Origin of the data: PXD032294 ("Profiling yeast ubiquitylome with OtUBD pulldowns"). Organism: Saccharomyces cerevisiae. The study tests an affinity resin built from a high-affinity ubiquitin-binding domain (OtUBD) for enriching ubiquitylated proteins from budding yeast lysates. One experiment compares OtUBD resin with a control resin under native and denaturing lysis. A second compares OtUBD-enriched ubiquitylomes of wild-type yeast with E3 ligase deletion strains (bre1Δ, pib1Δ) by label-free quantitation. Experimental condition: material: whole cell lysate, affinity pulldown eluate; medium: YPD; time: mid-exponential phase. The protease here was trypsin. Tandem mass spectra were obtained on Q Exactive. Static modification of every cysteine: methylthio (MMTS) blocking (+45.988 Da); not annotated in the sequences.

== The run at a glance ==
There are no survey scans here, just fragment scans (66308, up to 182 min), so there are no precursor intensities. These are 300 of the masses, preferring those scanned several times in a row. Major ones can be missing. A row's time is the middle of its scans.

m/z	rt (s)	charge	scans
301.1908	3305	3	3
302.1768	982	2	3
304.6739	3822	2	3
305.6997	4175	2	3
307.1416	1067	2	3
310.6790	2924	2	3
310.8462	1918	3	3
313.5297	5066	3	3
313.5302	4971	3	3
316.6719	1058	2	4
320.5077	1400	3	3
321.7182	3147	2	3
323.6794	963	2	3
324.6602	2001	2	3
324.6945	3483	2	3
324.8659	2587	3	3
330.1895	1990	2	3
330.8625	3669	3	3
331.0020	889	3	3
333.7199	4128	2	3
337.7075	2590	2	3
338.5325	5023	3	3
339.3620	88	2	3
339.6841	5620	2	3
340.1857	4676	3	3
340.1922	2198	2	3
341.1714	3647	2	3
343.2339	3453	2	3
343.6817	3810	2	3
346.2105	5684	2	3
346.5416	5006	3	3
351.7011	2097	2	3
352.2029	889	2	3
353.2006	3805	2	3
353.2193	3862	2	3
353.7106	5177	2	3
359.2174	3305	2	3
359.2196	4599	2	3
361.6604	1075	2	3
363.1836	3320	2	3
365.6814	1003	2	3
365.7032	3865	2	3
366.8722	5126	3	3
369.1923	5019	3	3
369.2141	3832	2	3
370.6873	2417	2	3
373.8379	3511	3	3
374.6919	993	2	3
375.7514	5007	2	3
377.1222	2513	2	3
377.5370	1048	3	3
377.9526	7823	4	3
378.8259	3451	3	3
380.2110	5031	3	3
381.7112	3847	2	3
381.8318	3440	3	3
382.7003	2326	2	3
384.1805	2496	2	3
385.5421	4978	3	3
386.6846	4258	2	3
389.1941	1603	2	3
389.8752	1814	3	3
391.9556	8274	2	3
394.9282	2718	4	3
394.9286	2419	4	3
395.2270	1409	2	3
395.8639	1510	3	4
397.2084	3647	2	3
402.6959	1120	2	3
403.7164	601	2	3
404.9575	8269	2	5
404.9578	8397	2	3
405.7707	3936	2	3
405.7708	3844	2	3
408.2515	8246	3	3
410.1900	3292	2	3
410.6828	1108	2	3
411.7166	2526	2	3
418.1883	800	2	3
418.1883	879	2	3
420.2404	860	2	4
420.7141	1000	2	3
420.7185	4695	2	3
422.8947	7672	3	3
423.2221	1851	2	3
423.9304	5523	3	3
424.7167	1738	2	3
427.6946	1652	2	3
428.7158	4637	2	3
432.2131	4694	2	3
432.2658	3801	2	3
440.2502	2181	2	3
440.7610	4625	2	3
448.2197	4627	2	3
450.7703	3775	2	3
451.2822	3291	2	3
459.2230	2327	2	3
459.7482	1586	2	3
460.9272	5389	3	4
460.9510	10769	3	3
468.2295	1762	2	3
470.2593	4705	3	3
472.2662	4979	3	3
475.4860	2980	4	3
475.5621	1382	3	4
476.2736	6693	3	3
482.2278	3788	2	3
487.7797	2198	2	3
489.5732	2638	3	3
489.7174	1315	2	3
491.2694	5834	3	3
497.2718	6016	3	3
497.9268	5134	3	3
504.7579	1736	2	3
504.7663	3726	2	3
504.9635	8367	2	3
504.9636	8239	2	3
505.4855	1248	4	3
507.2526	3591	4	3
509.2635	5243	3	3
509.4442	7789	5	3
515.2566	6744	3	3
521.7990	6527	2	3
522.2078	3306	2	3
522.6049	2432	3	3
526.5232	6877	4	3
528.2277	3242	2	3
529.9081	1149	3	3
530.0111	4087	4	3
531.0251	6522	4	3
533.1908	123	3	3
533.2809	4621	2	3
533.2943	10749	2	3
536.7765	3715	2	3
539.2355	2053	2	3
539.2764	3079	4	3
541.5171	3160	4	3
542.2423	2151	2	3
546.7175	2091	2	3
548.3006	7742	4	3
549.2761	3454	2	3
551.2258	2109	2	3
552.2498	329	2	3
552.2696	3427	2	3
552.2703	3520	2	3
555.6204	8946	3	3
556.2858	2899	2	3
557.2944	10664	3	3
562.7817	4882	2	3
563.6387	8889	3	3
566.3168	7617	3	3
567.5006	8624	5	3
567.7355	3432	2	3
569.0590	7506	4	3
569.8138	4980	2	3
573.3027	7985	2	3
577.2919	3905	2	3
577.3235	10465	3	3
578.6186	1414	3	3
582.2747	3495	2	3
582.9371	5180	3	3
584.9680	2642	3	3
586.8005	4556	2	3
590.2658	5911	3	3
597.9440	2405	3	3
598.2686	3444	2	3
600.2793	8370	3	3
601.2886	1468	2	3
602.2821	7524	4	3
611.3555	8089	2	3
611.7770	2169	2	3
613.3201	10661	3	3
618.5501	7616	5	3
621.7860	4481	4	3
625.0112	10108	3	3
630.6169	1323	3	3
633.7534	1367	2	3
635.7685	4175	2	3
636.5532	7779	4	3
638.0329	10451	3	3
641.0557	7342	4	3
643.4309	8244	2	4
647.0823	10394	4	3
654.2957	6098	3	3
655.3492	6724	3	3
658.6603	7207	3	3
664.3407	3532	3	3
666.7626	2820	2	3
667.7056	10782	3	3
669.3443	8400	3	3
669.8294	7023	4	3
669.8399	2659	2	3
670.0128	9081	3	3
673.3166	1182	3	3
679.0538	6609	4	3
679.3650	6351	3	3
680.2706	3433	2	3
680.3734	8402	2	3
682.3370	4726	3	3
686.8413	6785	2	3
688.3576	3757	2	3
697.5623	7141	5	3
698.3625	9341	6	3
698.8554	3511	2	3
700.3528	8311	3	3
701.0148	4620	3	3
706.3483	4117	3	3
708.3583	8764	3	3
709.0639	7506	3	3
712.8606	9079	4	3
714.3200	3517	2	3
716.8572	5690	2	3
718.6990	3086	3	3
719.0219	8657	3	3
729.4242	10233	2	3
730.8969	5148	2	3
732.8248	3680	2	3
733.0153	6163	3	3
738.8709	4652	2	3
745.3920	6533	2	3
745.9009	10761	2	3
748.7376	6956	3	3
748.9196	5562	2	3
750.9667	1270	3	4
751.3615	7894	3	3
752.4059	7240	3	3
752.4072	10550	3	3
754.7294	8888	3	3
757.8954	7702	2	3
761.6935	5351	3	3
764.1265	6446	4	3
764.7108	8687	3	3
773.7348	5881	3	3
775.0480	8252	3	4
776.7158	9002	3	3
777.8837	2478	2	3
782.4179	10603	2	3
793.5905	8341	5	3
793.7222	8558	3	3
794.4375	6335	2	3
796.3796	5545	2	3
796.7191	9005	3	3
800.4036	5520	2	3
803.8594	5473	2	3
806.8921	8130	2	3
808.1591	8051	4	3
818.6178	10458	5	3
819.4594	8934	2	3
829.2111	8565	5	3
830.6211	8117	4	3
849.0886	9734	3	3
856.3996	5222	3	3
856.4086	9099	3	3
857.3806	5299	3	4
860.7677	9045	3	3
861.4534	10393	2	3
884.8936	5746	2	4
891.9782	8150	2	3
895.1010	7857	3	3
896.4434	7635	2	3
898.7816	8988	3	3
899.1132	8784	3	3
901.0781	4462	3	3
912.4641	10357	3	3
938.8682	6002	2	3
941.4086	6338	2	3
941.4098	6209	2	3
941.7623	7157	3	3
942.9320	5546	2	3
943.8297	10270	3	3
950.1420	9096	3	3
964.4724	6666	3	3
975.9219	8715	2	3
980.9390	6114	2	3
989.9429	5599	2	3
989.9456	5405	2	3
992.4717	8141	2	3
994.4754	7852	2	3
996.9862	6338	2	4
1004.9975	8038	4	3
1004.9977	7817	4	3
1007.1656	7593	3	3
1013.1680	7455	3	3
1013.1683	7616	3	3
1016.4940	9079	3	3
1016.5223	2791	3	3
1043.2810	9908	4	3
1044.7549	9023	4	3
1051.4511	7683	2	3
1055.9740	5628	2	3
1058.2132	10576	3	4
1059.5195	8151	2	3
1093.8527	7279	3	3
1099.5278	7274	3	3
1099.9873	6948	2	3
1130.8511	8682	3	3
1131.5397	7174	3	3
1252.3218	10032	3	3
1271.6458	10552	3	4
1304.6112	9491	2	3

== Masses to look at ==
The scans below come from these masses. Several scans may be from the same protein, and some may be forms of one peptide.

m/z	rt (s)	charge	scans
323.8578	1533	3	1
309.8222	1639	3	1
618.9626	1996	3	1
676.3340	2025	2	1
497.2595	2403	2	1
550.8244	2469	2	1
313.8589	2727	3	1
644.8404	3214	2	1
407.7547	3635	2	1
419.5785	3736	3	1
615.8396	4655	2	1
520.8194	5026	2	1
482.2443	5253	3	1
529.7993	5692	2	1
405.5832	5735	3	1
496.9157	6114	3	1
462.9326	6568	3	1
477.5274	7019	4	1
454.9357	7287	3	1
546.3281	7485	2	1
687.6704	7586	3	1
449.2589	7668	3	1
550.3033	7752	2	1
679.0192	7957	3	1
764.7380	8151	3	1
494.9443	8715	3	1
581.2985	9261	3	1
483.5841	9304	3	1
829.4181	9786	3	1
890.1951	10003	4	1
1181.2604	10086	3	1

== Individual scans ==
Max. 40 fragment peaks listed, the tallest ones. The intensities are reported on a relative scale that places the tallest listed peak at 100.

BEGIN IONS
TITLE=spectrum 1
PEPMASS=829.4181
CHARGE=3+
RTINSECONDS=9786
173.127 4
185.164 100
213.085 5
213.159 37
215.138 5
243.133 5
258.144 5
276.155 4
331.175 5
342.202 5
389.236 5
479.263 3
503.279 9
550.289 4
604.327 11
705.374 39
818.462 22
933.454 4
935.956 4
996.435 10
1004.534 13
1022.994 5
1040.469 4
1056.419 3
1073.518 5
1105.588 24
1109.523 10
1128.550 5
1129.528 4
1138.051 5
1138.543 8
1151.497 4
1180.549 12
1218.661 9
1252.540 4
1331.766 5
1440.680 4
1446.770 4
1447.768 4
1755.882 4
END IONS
Assignment: VIETSSNN(deam)GHDLLTWITTNLEK
Estimated probability: 0.90
Could also be: n/a
From: AP-1 accessory protein LAA1 (LAA1, P39526)
Peak identities:
- a(2), 185.16
- b(2), 213.16
- internal LT, 215.14
- internal IE, 243.13
- y(2)-H2O, 258.14
- y(2), 276.16
- b(3), 342.20
- y(3), 389.24
- y(4), 503.28
- y(5), 604.33
- y(6), 705.37
- y(7), 818.46
- b(17)-NH3^2, 933.45
- y(8), 1004.53
- b(10), 1040.47
- y(9), 1105.59
- y(20)-H2O^2, 1128.55
- y(10), 1218.66
- y(11), 1331.77
- y(12), 1446.77
- y(12) iso1, 1447.77
- y(15), 1755.88

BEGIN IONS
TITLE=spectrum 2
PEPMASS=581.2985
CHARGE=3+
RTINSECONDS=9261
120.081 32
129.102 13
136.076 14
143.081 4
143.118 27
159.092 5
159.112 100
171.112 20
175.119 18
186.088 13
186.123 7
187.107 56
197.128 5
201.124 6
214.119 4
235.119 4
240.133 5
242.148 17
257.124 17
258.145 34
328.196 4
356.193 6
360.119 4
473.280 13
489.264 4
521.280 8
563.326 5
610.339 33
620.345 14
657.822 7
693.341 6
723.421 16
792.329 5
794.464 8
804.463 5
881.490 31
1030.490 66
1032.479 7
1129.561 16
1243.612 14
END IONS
Assignment: SVAVAANVCSALHNALR
Estimated probability: 0.99
Could also be: n/a
From: AP-1 accessory protein LAA1 (LAA1, P39526)
Peak identities:
- internal AA, 143.08
- internal VA-CO, 143.12
- a(2), 159.11
- internal VA, 171.11
- y(1), 175.12
- internal AN, 186.09
- internal NV-CO, 186.12
- b(2), 187.11
- internal NV, 214.12
- b(3)-H2O, 240.13
- internal AVA, 242.15
- internal AAN, 257.12
- b(3), 258.15
- internal VAAN, 356.19
- y(4), 473.28
- y(5), 610.34
- y(12)^2, 657.82
- y(13)^2, 693.34
- y(6), 723.42
- y(7), 794.46
- y(8), 881.49
- y(9), 1030.49
- y(10), 1129.56
- y(11), 1243.61

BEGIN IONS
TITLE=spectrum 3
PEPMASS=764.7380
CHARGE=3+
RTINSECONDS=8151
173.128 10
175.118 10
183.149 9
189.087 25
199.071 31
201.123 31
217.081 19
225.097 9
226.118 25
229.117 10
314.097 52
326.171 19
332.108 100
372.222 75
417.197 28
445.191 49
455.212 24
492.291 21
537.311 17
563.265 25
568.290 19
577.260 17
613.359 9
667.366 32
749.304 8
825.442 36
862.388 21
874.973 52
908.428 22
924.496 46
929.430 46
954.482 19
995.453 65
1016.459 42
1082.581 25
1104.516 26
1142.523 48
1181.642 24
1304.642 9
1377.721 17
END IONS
Assignment: DTDIVPIDELVKEPDQLPQK
Estimated probability: 0.99
Could also be: n/a
From: DNA polymerase epsilon subunit B (DPB2, P24482)
Peak identities:
- a(2), 189.09
- b(2)-H2O, 199.07
- internal DI-CO, 201.12
- b(2), 217.08
- internal PQ, 226.12
- internal DI, 229.12
- b(3)-H2O, 314.10
- internal PID, 326.17
- b(3), 332.11
- y(3), 372.22
- a(4), 417.20
- b(4), 445.19
- internal PIDE, 455.21
- y(5), 613.36
- internal PIDELV, 667.37
- y(7), 825.44
- y(15)^2, 874.97
- y(16)^2, 924.50
- y(8), 954.48
- y(9), 1082.58
- y(10), 1181.64

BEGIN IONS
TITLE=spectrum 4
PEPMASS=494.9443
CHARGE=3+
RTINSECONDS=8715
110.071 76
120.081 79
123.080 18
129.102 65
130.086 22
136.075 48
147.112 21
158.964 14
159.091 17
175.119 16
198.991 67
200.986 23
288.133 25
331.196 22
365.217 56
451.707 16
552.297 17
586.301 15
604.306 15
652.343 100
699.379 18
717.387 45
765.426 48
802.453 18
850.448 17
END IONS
Assignment: KNPYTLITWFAK as its M+1 isotope
Estimated probability: 0.90
Could also be: n/a
From: Cell morphogenesis protein PAG1 (TAO3, P40468)
Peak identities:
- immonium F, 120.08
- y(1)-H2O, 129.10
- y(1)-NH3, 130.09
- immonium Y, 136.08
- y(1), 147.11
- immonium W, 159.09
- internal TW, 288.13
- y(3), 365.22
- b(5)-H2O, 586.30
- b(5), 604.31
- y(5), 652.34
- b(6)-H2O, 699.38
- b(6), 717.39
- y(6), 765.43

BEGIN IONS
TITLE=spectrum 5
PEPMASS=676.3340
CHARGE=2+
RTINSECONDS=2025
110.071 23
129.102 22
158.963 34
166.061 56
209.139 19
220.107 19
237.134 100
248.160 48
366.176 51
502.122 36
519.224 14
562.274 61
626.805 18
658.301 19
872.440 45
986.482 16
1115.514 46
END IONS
Assignment: VHENPNANIDTK
Estimated probability: 0.90
Could also be: n/a
From: Centromere DNA-binding protein complex CBF3 subunit A (CBF2, P32504)
Peak identities:
- immonium H, 110.07
- y(1)-H2O, 129.10
- a(2), 209.14
- b(2), 237.13
- y(2), 248.16
- b(3), 366.18
- y(11)^2, 626.81
- y(8), 872.44
- y(9), 986.48
- y(10), 1115.51

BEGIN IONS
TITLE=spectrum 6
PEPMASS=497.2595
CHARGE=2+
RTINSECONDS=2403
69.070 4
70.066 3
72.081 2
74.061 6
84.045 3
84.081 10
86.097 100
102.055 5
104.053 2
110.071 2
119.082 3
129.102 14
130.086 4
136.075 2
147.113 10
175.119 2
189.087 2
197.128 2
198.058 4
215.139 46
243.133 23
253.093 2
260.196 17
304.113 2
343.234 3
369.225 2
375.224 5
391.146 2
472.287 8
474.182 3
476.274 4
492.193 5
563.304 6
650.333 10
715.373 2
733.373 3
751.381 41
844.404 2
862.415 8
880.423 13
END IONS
Assignment: IETSSTDLK
Estimated probability: 0.99
Could also be: n/a
From: Dolichyl-phosphate beta-glucosyltransferase (ALG5, P40350)
Peak identities:
- immonium T, 74.06
- immonium E-H2O, 84.05
- immonium K-NH3, 84.08
- immonium L/I, 86.10
- immonium E, 102.06
- y(1)-H2O, 129.10
- y(1)-NH3, 130.09
- y(1), 147.11
- internal TS, 189.09
- a(2), 215.14
- b(2), 243.13
- y(2), 260.20
- internal STD, 304.11
- y(3), 375.22
- internal SSTD, 391.15
- y(4), 476.27
- y(5), 563.30
- y(6), 650.33
- y(7)-H2O, 733.37
- y(7), 751.38
- y(8)-H2O, 862.42
- y(8), 880.42

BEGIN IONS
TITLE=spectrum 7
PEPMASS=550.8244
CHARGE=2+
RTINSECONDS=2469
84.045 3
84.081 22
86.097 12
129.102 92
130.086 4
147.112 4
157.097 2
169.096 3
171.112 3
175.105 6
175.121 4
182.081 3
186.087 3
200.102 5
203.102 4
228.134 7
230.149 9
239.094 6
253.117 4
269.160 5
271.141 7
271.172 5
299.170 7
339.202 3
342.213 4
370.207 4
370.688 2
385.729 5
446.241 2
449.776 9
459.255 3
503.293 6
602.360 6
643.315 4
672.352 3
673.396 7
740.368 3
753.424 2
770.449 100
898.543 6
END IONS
Assignment: TTKPAVAIGSR
Estimated probability: 0.99
Could also be: n/a
From: Dolichyl-phosphate beta-glucosyltransferase (ALG5, P40350)
Peak identities:
- immonium K-NH3, 84.08
- immonium L/I, 86.10
- internal PA, 169.10
- internal AV, 171.11
- a(2), 175.11
- y(1), 175.12
- b(2), 203.10
- internal TK, 230.15
- internal PAVA, 339.20
- y(8)^2, 385.73
- y(9)^2, 449.78
- y(5), 503.29
- y(6), 602.36
- y(7), 673.40
- y(8)-NH3, 753.42
- y(8), 770.45
- y(9), 898.54

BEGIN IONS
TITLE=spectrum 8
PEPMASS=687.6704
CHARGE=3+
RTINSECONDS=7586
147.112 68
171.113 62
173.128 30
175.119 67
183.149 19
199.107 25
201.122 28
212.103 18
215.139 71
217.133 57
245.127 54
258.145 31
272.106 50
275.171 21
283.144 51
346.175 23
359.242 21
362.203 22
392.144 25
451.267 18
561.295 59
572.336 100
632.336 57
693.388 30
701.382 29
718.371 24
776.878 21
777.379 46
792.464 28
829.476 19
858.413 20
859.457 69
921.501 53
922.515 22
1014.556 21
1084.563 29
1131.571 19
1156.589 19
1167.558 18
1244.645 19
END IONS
Assignment: TPFYFDEFNAKEPLSQK
Estimated probability: 0.99
Could also be: n/a
From: Ectonucleotide pyrophosphatase/phosphodiesterase 1 (NPP1, P25353)
Peak identities:
- y(1), 147.11
- a(2), 171.11
- b(2), 199.11
- y(2)-NH3, 258.15
- y(2), 275.17
- b(3), 346.18
- y(3), 362.20
- internal FDE, 392.14
- y(5), 572.34
- y(6), 701.38
- y(13)^2, 776.88
- y(7), 829.48
- y(14)^2, 858.41
- y(9), 1014.56

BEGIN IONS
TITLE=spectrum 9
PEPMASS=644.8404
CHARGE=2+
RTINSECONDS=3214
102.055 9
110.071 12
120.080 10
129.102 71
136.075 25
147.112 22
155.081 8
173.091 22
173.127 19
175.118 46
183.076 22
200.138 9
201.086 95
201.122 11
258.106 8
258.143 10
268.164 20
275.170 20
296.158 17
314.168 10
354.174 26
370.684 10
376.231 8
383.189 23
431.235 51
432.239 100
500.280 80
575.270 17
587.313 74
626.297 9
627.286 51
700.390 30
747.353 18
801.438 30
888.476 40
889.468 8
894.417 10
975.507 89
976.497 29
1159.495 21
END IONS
Assignment: EAISSTISPQQK
Estimated probability: 0.99
Could also be: n/a
From: AP-1 accessory protein LAA1 (LAA1, P39526)
Peak identities:
- a(1), 102.06
- y(1)-H2O, 129.10
- y(1), 147.11
- a(2), 173.09
- internal IS-CO, 173.13
- b(2)-H2O, 183.08
- b(2), 201.09
- internal IS, 201.12
- y(2)-NH3, 258.14
- y(2), 275.17
- b(3)-H2O, 296.16
- b(3), 314.17
- internal PQQ, 354.17
- b(4)-H2O, 383.19
- y(4), 500.28
- y(5), 587.31
- y(6), 700.39
- y(7), 801.44
- y(8), 888.48
- y(9), 975.51

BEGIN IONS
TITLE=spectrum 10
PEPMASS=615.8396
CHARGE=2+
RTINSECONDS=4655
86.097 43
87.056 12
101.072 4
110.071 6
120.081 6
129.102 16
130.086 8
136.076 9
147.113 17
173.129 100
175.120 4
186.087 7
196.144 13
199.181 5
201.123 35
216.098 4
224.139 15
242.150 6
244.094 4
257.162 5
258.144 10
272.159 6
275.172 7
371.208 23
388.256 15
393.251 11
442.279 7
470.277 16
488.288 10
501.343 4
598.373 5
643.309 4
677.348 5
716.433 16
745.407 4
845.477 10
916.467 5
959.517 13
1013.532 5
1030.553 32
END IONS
Assignment: SIANETNILQK
Estimated probability: 0.99
Could also be: n/a
From: DNA mismatch repair protein MSH2 (MSH2, P25847)
Peak identities:
- immonium L/I, 86.10
- immonium N, 87.06
- immonium Q, 101.07
- y(1)-H2O, 129.10
- y(1)-NH3, 130.09
- y(1), 147.11
- a(2), 173.13
- internal AN, 186.09
- b(2), 201.12
- internal TN, 216.10
- internal LQ, 242.15
- internal NE, 244.09
- y(2)-H2O, 257.16
- y(2)-NH3, 258.14
- b(3), 272.16
- y(2), 275.17
- y(3), 388.26
- y(4), 501.34
- y(6), 716.43
- y(7), 845.48
- y(8), 959.52
- y(9)-NH3, 1013.53
- y(9), 1030.55

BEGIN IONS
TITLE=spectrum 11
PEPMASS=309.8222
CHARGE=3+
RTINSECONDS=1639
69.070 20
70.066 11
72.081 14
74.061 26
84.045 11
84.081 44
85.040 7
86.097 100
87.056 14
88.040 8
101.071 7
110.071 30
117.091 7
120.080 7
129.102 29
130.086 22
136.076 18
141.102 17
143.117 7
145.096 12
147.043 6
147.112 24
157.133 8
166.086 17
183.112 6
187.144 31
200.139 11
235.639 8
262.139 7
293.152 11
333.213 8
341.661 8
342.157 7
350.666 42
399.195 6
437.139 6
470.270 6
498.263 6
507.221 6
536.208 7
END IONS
Assignment: NIDDHSVK
Estimated probability: 0.99
Could also be: n/a
From: AP-1 accessory protein LAA1 (LAA1, P39526)
Peak identities:
- immonium V, 72.08
- y(1)^2, 74.06
- immonium K-NH3, 84.08
- immonium L/I, 86.10
- a(1), 87.06
- immonium D, 88.04
- immonium H, 110.07
- y(1)-H2O, 129.10
- y(1)-NH3, 130.09
- y(1), 147.11
- a(2), 200.14
- y(4)^2, 235.64
- y(5)^2, 293.15
- y(3), 333.21
- y(6)-H2O^2, 341.66
- y(6)-NH3^2, 342.16
- y(6)^2, 350.67
- y(4), 470.27

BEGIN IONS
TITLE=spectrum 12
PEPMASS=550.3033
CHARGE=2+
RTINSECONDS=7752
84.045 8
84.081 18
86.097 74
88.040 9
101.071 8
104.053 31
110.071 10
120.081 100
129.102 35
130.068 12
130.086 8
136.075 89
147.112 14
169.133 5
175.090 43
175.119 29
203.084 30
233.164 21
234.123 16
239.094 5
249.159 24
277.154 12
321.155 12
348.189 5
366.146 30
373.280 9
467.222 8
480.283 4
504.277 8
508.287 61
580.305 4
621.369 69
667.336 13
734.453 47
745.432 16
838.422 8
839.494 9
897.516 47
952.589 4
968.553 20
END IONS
Assignment: MAYLLGIYR
Estimated probability: 0.99
Could also be: n/a
From: Dolichyl-phosphate beta-glucosyltransferase (ALG5, P40350)
Peak identities:
- immonium L/I, 86.10
- immonium M, 104.05
- immonium Y, 136.08
- a(2), 175.09
- y(1), 175.12
- b(2), 203.08
- internal YL-CO, 249.16
- internal YL, 277.15
- y(2)-NH3, 321.16
- internal AYL, 348.19
- b(3), 366.15
- y(4), 508.29
- y(5), 621.37
- y(6), 734.45
- y(7), 897.52
- y(8), 968.55

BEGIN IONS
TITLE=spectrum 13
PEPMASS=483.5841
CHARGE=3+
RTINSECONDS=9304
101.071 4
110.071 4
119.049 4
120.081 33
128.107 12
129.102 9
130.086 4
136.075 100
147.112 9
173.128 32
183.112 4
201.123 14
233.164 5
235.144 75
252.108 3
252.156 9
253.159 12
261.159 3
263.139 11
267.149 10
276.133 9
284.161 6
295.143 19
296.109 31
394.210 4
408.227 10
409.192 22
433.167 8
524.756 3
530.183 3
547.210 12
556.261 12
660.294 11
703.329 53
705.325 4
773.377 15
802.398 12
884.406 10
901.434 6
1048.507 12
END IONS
Assignment: VTSLFQLLNHCK
Estimated probability: 0.99
Could also be: n/a
From: DNA mismatch repair protein MSH2 (MSH2, P25847)
Peak identities:
- immonium Q, 101.07
- immonium H, 110.07
- immonium F, 120.08
- y(1)-H2O, 129.10
- y(1)-NH3, 130.09
- y(1), 147.11
- a(2), 173.13
- b(2)-H2O, 183.11
- b(2), 201.12
- y(2), 296.11
- y(3), 433.17
- y(8)^2, 524.76
- y(4)-NH3, 530.18
- y(4), 547.21
- y(5), 660.29
- y(6), 773.38
- y(7)-NH3, 884.41
- y(7), 901.43
- y(8), 1048.51

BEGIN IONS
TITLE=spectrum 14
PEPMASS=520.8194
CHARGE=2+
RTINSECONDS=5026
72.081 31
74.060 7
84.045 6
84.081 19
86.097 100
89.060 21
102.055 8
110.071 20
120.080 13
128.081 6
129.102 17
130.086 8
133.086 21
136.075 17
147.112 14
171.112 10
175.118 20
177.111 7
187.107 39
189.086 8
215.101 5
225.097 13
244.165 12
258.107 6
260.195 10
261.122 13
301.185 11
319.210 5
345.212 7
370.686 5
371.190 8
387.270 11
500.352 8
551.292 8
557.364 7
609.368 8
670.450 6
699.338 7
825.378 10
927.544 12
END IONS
Assignment: IGEAIIVTPK
Estimated probability: 0.99
Could also be: n/a
From: AP-1 accessory protein LAA1 (LAA1, P39526)
Peak identities:
- immonium V, 72.08
- immonium T, 74.06
- immonium E-H2O, 84.05
- immonium K-NH3, 84.08
- immonium L/I, 86.10
- immonium E, 102.06
- y(1)-H2O, 129.10
- y(1)-NH3, 130.09
- y(1), 147.11
- b(2), 171.11
- y(2), 244.17
- internal GEA, 258.11
- y(3), 345.21
- b(4), 371.19
- y(5), 557.36
- y(6), 670.45
- y(9), 927.54

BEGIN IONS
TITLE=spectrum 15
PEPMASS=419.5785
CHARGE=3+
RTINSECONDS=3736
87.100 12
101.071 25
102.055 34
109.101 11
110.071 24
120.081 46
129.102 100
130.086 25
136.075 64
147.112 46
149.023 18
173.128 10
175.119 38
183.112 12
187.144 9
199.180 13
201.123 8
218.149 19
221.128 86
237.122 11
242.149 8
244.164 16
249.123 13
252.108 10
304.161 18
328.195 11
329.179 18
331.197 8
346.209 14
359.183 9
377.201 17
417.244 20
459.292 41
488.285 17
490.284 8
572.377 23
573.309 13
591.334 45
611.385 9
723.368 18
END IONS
Assignment: LKANEELLQAK
Estimated probability: 0.99
Could also be: n/a
From: MICOS complex subunit MIC60 (MIC60, P36112)
Peak identities:
- immonium Q, 101.07
- immonium E, 102.06
- y(1)-H2O, 129.10
- y(1)-NH3, 130.09
- y(1), 147.11
- y(2)-NH3, 201.12
- y(2), 218.15
- y(3)-H2O, 328.20
- y(3)-NH3, 329.18
- y(3), 346.21
- y(4), 459.29
- y(5), 572.38

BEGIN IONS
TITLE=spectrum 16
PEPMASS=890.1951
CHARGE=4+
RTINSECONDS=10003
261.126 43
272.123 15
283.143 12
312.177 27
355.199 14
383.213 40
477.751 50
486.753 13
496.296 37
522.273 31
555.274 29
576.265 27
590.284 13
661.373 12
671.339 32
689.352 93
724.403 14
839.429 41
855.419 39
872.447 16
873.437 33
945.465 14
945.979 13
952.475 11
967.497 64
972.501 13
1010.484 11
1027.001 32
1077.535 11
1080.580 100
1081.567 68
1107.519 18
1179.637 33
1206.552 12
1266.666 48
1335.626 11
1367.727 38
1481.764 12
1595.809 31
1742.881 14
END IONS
Assignment: IM(ox)ISEVPSVAAEYVYFFNNTSVIQDEVLAHR
Estimated probability: 0.99
Could also be: n/a
From: DNA-directed RNA polymerases I and III subunit RPAC1 (RPC40, P07703)
Peak identities:
- b(2), 261.13
- internal AAE, 272.12
- y(2), 312.18
- internal PSVA, 355.20
- y(3), 383.21
- y(4), 496.30
- internal PSVAAE, 555.27
- b(5), 590.28
- b(6)-H2O, 671.34
- b(6), 689.35
- y(6), 724.40
- y(7), 839.43
- b(8)-H2O, 855.42
- b(8), 873.44
- y(16)^2, 945.47
- y(8), 967.50
- b(9), 972.50
- y(17)^2, 1027.00
- y(9), 1080.58
- y(10), 1179.64
- y(11), 1266.67
- y(12), 1367.73
- y(13), 1481.76
- y(14), 1595.81
- y(15), 1742.88

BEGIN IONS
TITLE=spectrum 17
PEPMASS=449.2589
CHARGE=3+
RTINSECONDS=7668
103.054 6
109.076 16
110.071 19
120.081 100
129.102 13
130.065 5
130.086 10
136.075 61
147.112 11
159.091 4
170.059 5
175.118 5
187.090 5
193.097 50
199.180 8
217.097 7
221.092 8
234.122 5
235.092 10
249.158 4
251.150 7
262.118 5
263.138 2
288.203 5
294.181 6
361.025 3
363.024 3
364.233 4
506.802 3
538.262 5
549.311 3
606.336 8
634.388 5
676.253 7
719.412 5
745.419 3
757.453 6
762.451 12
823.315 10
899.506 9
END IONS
Assignment: GYILHQLNLFK
Estimated probability: 0.99
Could also be: n/a
From: Centromere DNA-binding protein complex CBF3 subunit A (CBF2, P32504)
Peak identities:
- immonium H, 110.07
- immonium F, 120.08
- y(1)-H2O, 129.10
- y(1)-NH3, 130.09
- immonium Y, 136.08
- y(1), 147.11
- a(2), 193.10
- b(2), 221.09
- internal LH, 251.15
- y(2), 294.18
- internal ILH, 364.23
- y(8)^2, 506.80
- y(5), 634.39
- y(6)-NH3, 745.42
- y(6), 762.45
- y(7), 899.51

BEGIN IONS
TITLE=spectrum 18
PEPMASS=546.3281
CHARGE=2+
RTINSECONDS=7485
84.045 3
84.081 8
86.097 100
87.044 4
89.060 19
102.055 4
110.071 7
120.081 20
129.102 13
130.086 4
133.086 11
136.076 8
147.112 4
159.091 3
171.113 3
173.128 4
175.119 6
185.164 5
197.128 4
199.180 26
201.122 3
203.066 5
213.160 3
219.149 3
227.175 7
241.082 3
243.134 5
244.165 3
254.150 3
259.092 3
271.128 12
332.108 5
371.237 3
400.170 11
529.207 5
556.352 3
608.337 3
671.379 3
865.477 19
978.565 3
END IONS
Assignment: IIGSLNFLSK
Estimated probability: 0.90
Could also be: n/a
From: Centromere DNA-binding protein complex CBF3 subunit A (CBF2, P32504)
Peak identities:
- immonium K-NH3, 84.08
- immonium L/I, 86.10
- immonium F, 120.08
- y(1)-H2O, 129.10
- y(1)-NH3, 130.09
- y(1), 147.11
- internal IG, 171.11
- internal SL-CO, 173.13
- a(2), 199.18
- internal SL, 201.12
- b(2), 227.18
- y(5), 608.34
- y(8), 865.48
- y(9), 978.57

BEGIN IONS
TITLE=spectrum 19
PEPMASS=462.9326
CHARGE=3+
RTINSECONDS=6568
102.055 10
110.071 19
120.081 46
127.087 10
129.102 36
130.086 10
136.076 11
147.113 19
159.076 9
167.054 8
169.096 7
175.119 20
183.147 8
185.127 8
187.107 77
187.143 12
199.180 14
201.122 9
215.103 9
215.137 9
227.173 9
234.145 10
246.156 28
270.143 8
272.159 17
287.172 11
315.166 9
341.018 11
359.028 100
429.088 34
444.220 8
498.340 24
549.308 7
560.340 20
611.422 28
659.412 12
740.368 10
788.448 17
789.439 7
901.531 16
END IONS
Assignment: DVSALLEVN(deam)GLKK
Estimated probability: 0.95
Could also be: n/a
From: AP-1 accessory protein LAA1 (LAA1, P39526)
Peak identities:
- immonium E, 102.06
- y(1)-H2O, 129.10
- y(1)-NH3, 130.09
- y(1), 147.11
- a(2), 187.11
- b(2), 215.10
- y(5)-NH3^2, 272.16
- y(5), 560.34
- y(6), 659.41
- y(7), 788.45
- y(8), 901.53

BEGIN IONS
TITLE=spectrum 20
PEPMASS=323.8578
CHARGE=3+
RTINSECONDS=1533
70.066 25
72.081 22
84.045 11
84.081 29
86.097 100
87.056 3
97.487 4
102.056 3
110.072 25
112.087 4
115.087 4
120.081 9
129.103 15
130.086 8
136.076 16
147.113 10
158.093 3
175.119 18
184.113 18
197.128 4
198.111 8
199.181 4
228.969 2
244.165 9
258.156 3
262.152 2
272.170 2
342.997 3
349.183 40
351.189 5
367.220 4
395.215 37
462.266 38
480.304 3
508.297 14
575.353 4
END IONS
Assignment: RTHLISSR
Estimated probability: 0.99
Could also be: n/a
From: DNA mismatch repair protein MSH2 (MSH2, P25847)
Peak identities:
- immonium L/I, 86.10
- immonium H, 110.07
- immonium R-NH3, 112.09
- y(1)-NH3, 158.09
- y(1), 175.12
- b(3)^2, 198.11
- b(2), 258.16
- y(2), 262.15
- y(3), 349.18
- a(3), 367.22
- b(3), 395.22
- y(4), 462.27
- a(4), 480.30
- b(4), 508.30
- y(5), 575.35

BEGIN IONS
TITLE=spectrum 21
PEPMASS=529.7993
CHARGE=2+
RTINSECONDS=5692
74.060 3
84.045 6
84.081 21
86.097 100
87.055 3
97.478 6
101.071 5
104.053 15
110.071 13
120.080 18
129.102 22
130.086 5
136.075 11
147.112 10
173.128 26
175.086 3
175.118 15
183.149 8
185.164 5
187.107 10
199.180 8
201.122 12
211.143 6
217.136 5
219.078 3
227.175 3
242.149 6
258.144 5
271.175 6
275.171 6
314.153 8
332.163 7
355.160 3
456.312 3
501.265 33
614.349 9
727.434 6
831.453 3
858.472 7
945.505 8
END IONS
Assignment: ISMLLPEQK
Estimated probability: 0.99
Could also be: n/a
From: Cell morphogenesis protein PAG1 (TAO3, P40468)
Peak identities:
- immonium E-H2O, 84.05
- immonium K-NH3, 84.08
- immonium L/I, 86.10
- immonium Q, 101.07
- immonium M, 104.05
- y(1)-H2O, 129.10
- y(1)-NH3, 130.09
- y(1), 147.11
- a(2), 173.13
- internal LP-CO, 183.15
- internal LL-CO, 199.18
- b(2), 201.12
- internal LP, 211.14
- internal SM, 219.08
- internal LL, 227.18
- y(2)-NH3, 258.14
- y(2), 275.17
- b(3)-H2O, 314.15
- b(3), 332.16
- internal PEQ, 355.16
- y(4), 501.27
- y(5), 614.35
- y(6), 727.43
- y(7), 858.47
- y(8), 945.51

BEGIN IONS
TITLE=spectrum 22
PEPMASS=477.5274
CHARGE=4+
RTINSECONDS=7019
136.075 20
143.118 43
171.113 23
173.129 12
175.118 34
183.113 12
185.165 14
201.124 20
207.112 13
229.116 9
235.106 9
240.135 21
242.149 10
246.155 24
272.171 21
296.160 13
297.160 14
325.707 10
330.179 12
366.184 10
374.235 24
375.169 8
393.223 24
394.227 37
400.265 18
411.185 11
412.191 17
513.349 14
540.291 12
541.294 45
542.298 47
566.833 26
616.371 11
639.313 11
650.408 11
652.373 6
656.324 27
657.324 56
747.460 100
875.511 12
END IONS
Assignment: AVLSFSAVGSLQPHIKPR
Estimated probability: 0.99
Could also be: n/a
From: S-methyl-5'-thioadenosine phosphorylase (MEU1, Q07938)
Peak identities:
- a(2), 143.12
- b(2), 171.11
- internal LS-CO, 173.13
- y(1), 175.12
- internal LS-H2O, 183.11
- internal LS, 201.12
- internal SF-CO, 207.11
- internal SF, 235.11
- internal LQ, 242.15
- y(2), 272.17
- y(5)^2, 325.71
- y(6)^2, 374.24
- y(3), 400.27
- y(4), 513.35
- y(10)^2, 566.83
- y(11)^2, 616.37
- y(5), 650.41
- y(6), 747.46
- y(7), 875.51

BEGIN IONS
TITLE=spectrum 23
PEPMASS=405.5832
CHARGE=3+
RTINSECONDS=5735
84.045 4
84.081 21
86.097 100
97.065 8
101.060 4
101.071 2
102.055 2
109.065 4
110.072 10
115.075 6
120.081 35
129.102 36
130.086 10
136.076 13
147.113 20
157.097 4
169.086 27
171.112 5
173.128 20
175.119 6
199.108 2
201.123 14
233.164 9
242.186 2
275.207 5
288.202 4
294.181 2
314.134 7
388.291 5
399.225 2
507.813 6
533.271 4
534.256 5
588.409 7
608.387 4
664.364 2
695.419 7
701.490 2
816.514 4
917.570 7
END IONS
Assignment: ISPTDISLLKK
Estimated probability: 0.99
Could also be: n/a
From: AP-1 accessory protein LAA1 (LAA1, P39526)
Peak identities:
- immonium K-NH3, 84.08
- immonium L/I, 86.10
- y(1)-H2O, 129.10
- y(1)-NH3, 130.09
- y(1), 147.11
- internal PT-CO, 171.11
- a(2), 173.13
- internal PT, 199.11
- b(2), 201.12
- internal LK, 242.19
- y(2), 275.21
- internal PTD, 314.13
- y(3), 388.29
- b(4), 399.23
- y(9)^2, 507.81
- y(5), 588.41
- y(6), 701.49
- y(7), 816.51
- y(8), 917.57

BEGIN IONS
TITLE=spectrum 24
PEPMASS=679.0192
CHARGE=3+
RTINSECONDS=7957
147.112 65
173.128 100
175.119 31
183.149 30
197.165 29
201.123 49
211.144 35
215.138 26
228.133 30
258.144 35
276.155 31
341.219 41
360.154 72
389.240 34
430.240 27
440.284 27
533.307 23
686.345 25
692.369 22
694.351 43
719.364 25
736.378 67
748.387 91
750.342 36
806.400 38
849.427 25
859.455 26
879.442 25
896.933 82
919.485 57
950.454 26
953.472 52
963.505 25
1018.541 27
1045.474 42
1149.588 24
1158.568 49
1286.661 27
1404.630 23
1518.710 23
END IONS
Assignment: KLTCRPGLELEPFDLEK as its M+1 isotope
Estimated probability: 0.90
Could also be: n/a
From: Pyruvate carboxylase 2 (PYC2, P32327) (or a close relative)
Peak identities:
- y(1), 147.11
- y(2)-H2O, 258.14
- y(2), 276.16
- internal PFD, 360.15
- y(3), 389.24
- y(6), 748.39
- y(15)^2, 896.93
- y(16)^2, 953.47
- b(11), 1286.66

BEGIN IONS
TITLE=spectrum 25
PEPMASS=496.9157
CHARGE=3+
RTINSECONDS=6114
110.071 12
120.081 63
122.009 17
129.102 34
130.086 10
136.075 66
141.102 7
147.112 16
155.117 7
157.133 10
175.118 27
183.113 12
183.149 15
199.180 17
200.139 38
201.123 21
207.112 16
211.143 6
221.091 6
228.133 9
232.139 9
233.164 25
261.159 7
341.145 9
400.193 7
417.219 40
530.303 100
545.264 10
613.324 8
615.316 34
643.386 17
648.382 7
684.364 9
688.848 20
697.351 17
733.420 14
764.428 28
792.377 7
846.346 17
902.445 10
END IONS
Assignment: DLKPENCLLNQR
Estimated probability: 0.90
Could also be: n/a
From: Serine/threonine-protein kinase YPK3 (YPK3, P38070)
Peak identities:
- y(1), 175.12
- a(2), 201.12
- internal PEN, 341.15
- y(3)-NH3, 400.19
- y(3), 417.22
- y(4), 530.30
- y(5), 643.39
- b(6), 697.35
- y(6), 792.38
- b(7), 846.35

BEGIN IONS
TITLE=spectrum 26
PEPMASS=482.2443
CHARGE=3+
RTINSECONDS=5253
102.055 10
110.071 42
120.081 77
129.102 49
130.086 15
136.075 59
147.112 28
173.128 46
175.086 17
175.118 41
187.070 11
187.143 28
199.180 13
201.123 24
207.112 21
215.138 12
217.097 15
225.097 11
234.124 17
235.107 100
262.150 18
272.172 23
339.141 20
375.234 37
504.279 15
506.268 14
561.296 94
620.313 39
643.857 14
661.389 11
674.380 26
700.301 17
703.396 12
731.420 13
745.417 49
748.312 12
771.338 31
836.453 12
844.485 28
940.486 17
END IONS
Assignment: DFNSHVAIGEISR
Estimated probability: 0.99
Could also be: n/a
From: AP-1 accessory protein LAA1 (LAA1, P39526)
Peak identities:
- immonium E, 102.06
- immonium H, 110.07
- immonium F, 120.08
- internal IS-CO, 173.13
- y(1), 175.12
- internal GE, 187.07
- internal IS, 201.12
- internal SH, 225.10
- a(2), 235.11
- y(2), 262.15
- internal NSH, 339.14
- y(3), 375.23
- y(4), 504.28
- y(5), 561.30
- y(6), 674.38
- b(6), 700.30
- y(7), 745.42
- b(7), 771.34
- y(8), 844.49

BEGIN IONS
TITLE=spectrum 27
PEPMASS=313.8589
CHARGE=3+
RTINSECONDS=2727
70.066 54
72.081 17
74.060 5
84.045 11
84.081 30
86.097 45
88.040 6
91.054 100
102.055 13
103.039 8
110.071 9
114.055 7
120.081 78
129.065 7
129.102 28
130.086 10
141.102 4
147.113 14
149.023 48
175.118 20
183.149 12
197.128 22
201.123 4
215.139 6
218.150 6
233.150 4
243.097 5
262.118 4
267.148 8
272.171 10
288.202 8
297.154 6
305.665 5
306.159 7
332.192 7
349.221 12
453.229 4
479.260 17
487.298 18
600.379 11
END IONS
Assignment: EIPLSKPR
Estimated probability: 0.99
Could also be: n/a
From: Autophagy-related protein 21 (ATG21, Q02887)
Peak identities:
- immonium P, 70.07
- immonium E-H2O, 84.05
- immonium K-NH3, 84.08
- immonium L/I, 86.10
- a(1), 102.06
- y(1), 175.12
- a(2), 215.14
- y(6)^3, 233.15
- y(2), 272.17
- y(6)^2, 349.22
- y(4), 487.30
- y(5), 600.38

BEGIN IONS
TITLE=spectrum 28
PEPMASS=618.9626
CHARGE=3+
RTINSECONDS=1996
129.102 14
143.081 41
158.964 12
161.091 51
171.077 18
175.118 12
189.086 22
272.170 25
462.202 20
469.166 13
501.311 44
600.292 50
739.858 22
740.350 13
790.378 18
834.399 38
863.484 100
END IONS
Assignment: STSTFSDHEPQHTKPR
Estimated probability: 0.90
Could also be: n/a
From: Transcriptional regulatory protein TOD6 (TOD6, P34219)
Peak identities:
- a(2), 161.09
- b(2)-H2O, 171.08
- y(1), 175.12
- b(2), 189.09
- y(2), 272.17
- internal SDHE, 469.17
- y(4), 501.31
- y(12)^2, 739.86
- y(13)^2, 790.38
- y(7), 863.48

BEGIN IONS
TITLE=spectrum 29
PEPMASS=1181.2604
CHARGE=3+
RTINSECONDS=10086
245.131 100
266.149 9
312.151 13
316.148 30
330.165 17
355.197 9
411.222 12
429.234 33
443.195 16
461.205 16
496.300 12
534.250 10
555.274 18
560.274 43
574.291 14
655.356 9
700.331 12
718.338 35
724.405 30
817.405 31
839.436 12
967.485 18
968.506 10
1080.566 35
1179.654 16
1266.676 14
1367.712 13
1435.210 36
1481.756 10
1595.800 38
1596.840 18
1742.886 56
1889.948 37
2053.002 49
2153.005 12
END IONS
Relative to scan 16, this peptide measures about 15.99 Da lighter. The peaks in common include scan 16's y(8), y(9), y(10), y(11), y(12), y(13), y(14) and y(15). Moved by the same mass: that scan's b(2) to 245.13, b(5) to 574.29.
Assignment: IMISEVPSVAAEYVYFFNNTSVIQDEVLAHR
Estimated probability: 0.99
Could also be: n/a
From: DNA-directed RNA polymerases I and III subunit RPAC1 (RPC40, P07703)
Peak identities:
- b(2), 245.13
- internal SEV, 316.15
- internal ISE, 330.17
- internal PSVA, 355.20
- y(7)-H2O^2, 411.22
- internal ISEV, 429.23
- internal MISE, 461.21
- y(4), 496.30
- internal PSVAAE, 555.27
- b(5), 574.29
- b(6)-H2O, 655.36
- y(6), 724.41
- y(7), 839.44
- y(8), 967.49
- y(9), 1080.57
- y(10), 1179.65
- y(11), 1266.68
- y(12), 1367.71
- y(25)^2, 1435.21
- y(13), 1481.76
- y(14), 1595.80
- y(15), 1742.89
- y(16), 1889.95
- y(17), 2053.00

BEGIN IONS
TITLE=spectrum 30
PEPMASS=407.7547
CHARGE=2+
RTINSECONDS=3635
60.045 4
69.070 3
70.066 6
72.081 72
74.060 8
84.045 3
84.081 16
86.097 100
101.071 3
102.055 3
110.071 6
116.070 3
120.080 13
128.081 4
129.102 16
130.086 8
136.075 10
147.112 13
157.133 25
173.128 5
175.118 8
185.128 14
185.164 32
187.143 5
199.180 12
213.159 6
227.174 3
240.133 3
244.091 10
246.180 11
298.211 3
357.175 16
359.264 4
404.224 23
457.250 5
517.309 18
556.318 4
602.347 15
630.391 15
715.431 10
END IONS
Assignment: VLNEIVK
Estimated probability: 0.99
Could also be: n/a
From: Cell morphogenesis protein PAG1 (TAO3, P40468)
Peak identities:
- immonium V, 72.08
- immonium E-H2O, 84.05
- immonium K-NH3, 84.08
- immonium L/I, 86.10
- immonium E, 102.06
- y(1)-H2O, 129.10
- y(1)-NH3, 130.09
- y(1), 147.11
- a(2), 185.16
- b(2), 213.16
- internal NE, 244.09
- y(2), 246.18
- internal LNE, 357.18
- y(3), 359.26
- y(5), 602.35
- y(6), 715.43

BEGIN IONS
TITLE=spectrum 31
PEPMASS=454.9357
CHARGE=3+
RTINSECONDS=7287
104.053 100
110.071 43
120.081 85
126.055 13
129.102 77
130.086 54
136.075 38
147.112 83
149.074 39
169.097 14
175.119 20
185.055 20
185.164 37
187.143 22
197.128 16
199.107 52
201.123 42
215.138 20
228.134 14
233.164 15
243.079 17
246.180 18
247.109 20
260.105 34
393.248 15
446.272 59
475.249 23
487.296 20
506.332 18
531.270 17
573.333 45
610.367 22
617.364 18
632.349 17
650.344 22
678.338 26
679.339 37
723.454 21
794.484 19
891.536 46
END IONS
Assignment: MQVLPALHNVLK
Estimated probability: 0.99
Could also be: n/a
From: AP-1 accessory protein LAA1 (LAA1, P39526)
Peak identities:
- immonium M, 104.05
- immonium H, 110.07
- y(1)-H2O, 129.10
- y(1)-NH3, 130.09
- y(1), 147.11
- b(2)-NH3, 243.08
- b(2), 260.11
- y(8)^2, 446.27
- y(5), 610.37
- internal PALHNV, 632.35
- y(6), 723.45
- y(7), 794.48
- y(8), 891.54

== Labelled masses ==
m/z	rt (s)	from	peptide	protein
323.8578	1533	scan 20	RTHLISSR	MSH2
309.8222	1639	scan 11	NIDDHSVK	LAA1
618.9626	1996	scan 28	STSTFSDHEPQHTKPR	TOD6
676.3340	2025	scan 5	VHENPNANIDTK	CBF2
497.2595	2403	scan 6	IETSSTDLK	ALG5
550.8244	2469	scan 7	TTKPAVAIGSR	ALG5
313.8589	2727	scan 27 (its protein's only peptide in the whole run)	EIPLSKPR	ATG21 (rests on one peptide)
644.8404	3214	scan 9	EAISSTISPQQK	LAA1
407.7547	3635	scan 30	VLNEIVK	TAO3
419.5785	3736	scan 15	LKANEELLQAK	MIC60
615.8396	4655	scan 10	SIANETNILQK	MSH2
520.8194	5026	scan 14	IGEAIIVTPK	LAA1
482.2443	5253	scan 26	DFNSHVAIGEISR	LAA1
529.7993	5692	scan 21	ISMLLPEQK	TAO3
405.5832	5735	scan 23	ISPTDISLLKK	LAA1
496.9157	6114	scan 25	DLKPENCLLNQR	YPK3
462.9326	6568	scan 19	DVSALLEVN(deam)GLKK	LAA1
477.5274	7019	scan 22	AVLSFSAVGSLQPHIKPR	MEU1
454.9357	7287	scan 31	MQVLPALHNVLK	LAA1
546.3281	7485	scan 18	IIGSLNFLSK	CBF2
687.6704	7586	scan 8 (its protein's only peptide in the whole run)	TPFYFDEFNAKEPLSQK	NPP1 (rests on one peptide)
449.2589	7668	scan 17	GYILHQLNLFK	CBF2
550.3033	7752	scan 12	MAYLLGIYR	ALG5
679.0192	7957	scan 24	KLTCRPGLELEPFDLEK as its M+1 isotope	PYC2 (or a close relative)
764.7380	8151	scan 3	DTDIVPIDELVKEPDQLPQK	DPB2
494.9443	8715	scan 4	KNPYTLITWFAK as its M+1 isotope	TAO3
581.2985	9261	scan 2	SVAVAANVCSALHNALR	LAA1
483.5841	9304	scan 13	VTSLFQLLNHCK	MSH2
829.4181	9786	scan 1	VIETSSNN(deam)GHDLLTWITTNLEK	LAA1
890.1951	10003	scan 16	IM(ox)ISEVPSVAAEYVYFFNNTSVIQDEVLAHR	RPC40
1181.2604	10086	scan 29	IMISEVPSVAAEYVYFFNNTSVIQDEVLAHR	RPC40

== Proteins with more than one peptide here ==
- Scans 1, 2, 9, 11, 14, 19, 23, 26 and 31: 9 peptides of AP-1 accessory protein LAA1 (LAA1, P39526). These scans cover residues 9-30, 897-913, 1085-1097, 1279-1291, 1472-1481, 1614-1633, 1731-1741 and 1974-1985 of its 2014 residues.
- Scans 4, 21 and 30: 3 peptides of Cell morphogenesis protein PAG1 (TAO3, P40468). These scans cover residues 117-125, 361-367 and 838-849 of its 2376 residues.
- Scans 5, 17 and 18: 3 peptides of Centromere DNA-binding protein complex CBF3 subunit A (CBF2, P32504). These scans cover residues 125-134, 138-149 and 615-625 of its 956 residues.
- Scans 6, 7 and 12: 3 peptides of Dolichyl-phosphate beta-glucosyltransferase (ALG5, P40350). These scans cover residues 190-209 and 321-329 of its 334 residues.
- Scans 10, 13 and 20: 3 peptides of DNA mismatch repair protein MSH2 (MSH2, P25847). These scans cover residues 335-346, 576-586 and 650-657 of its 964 residues.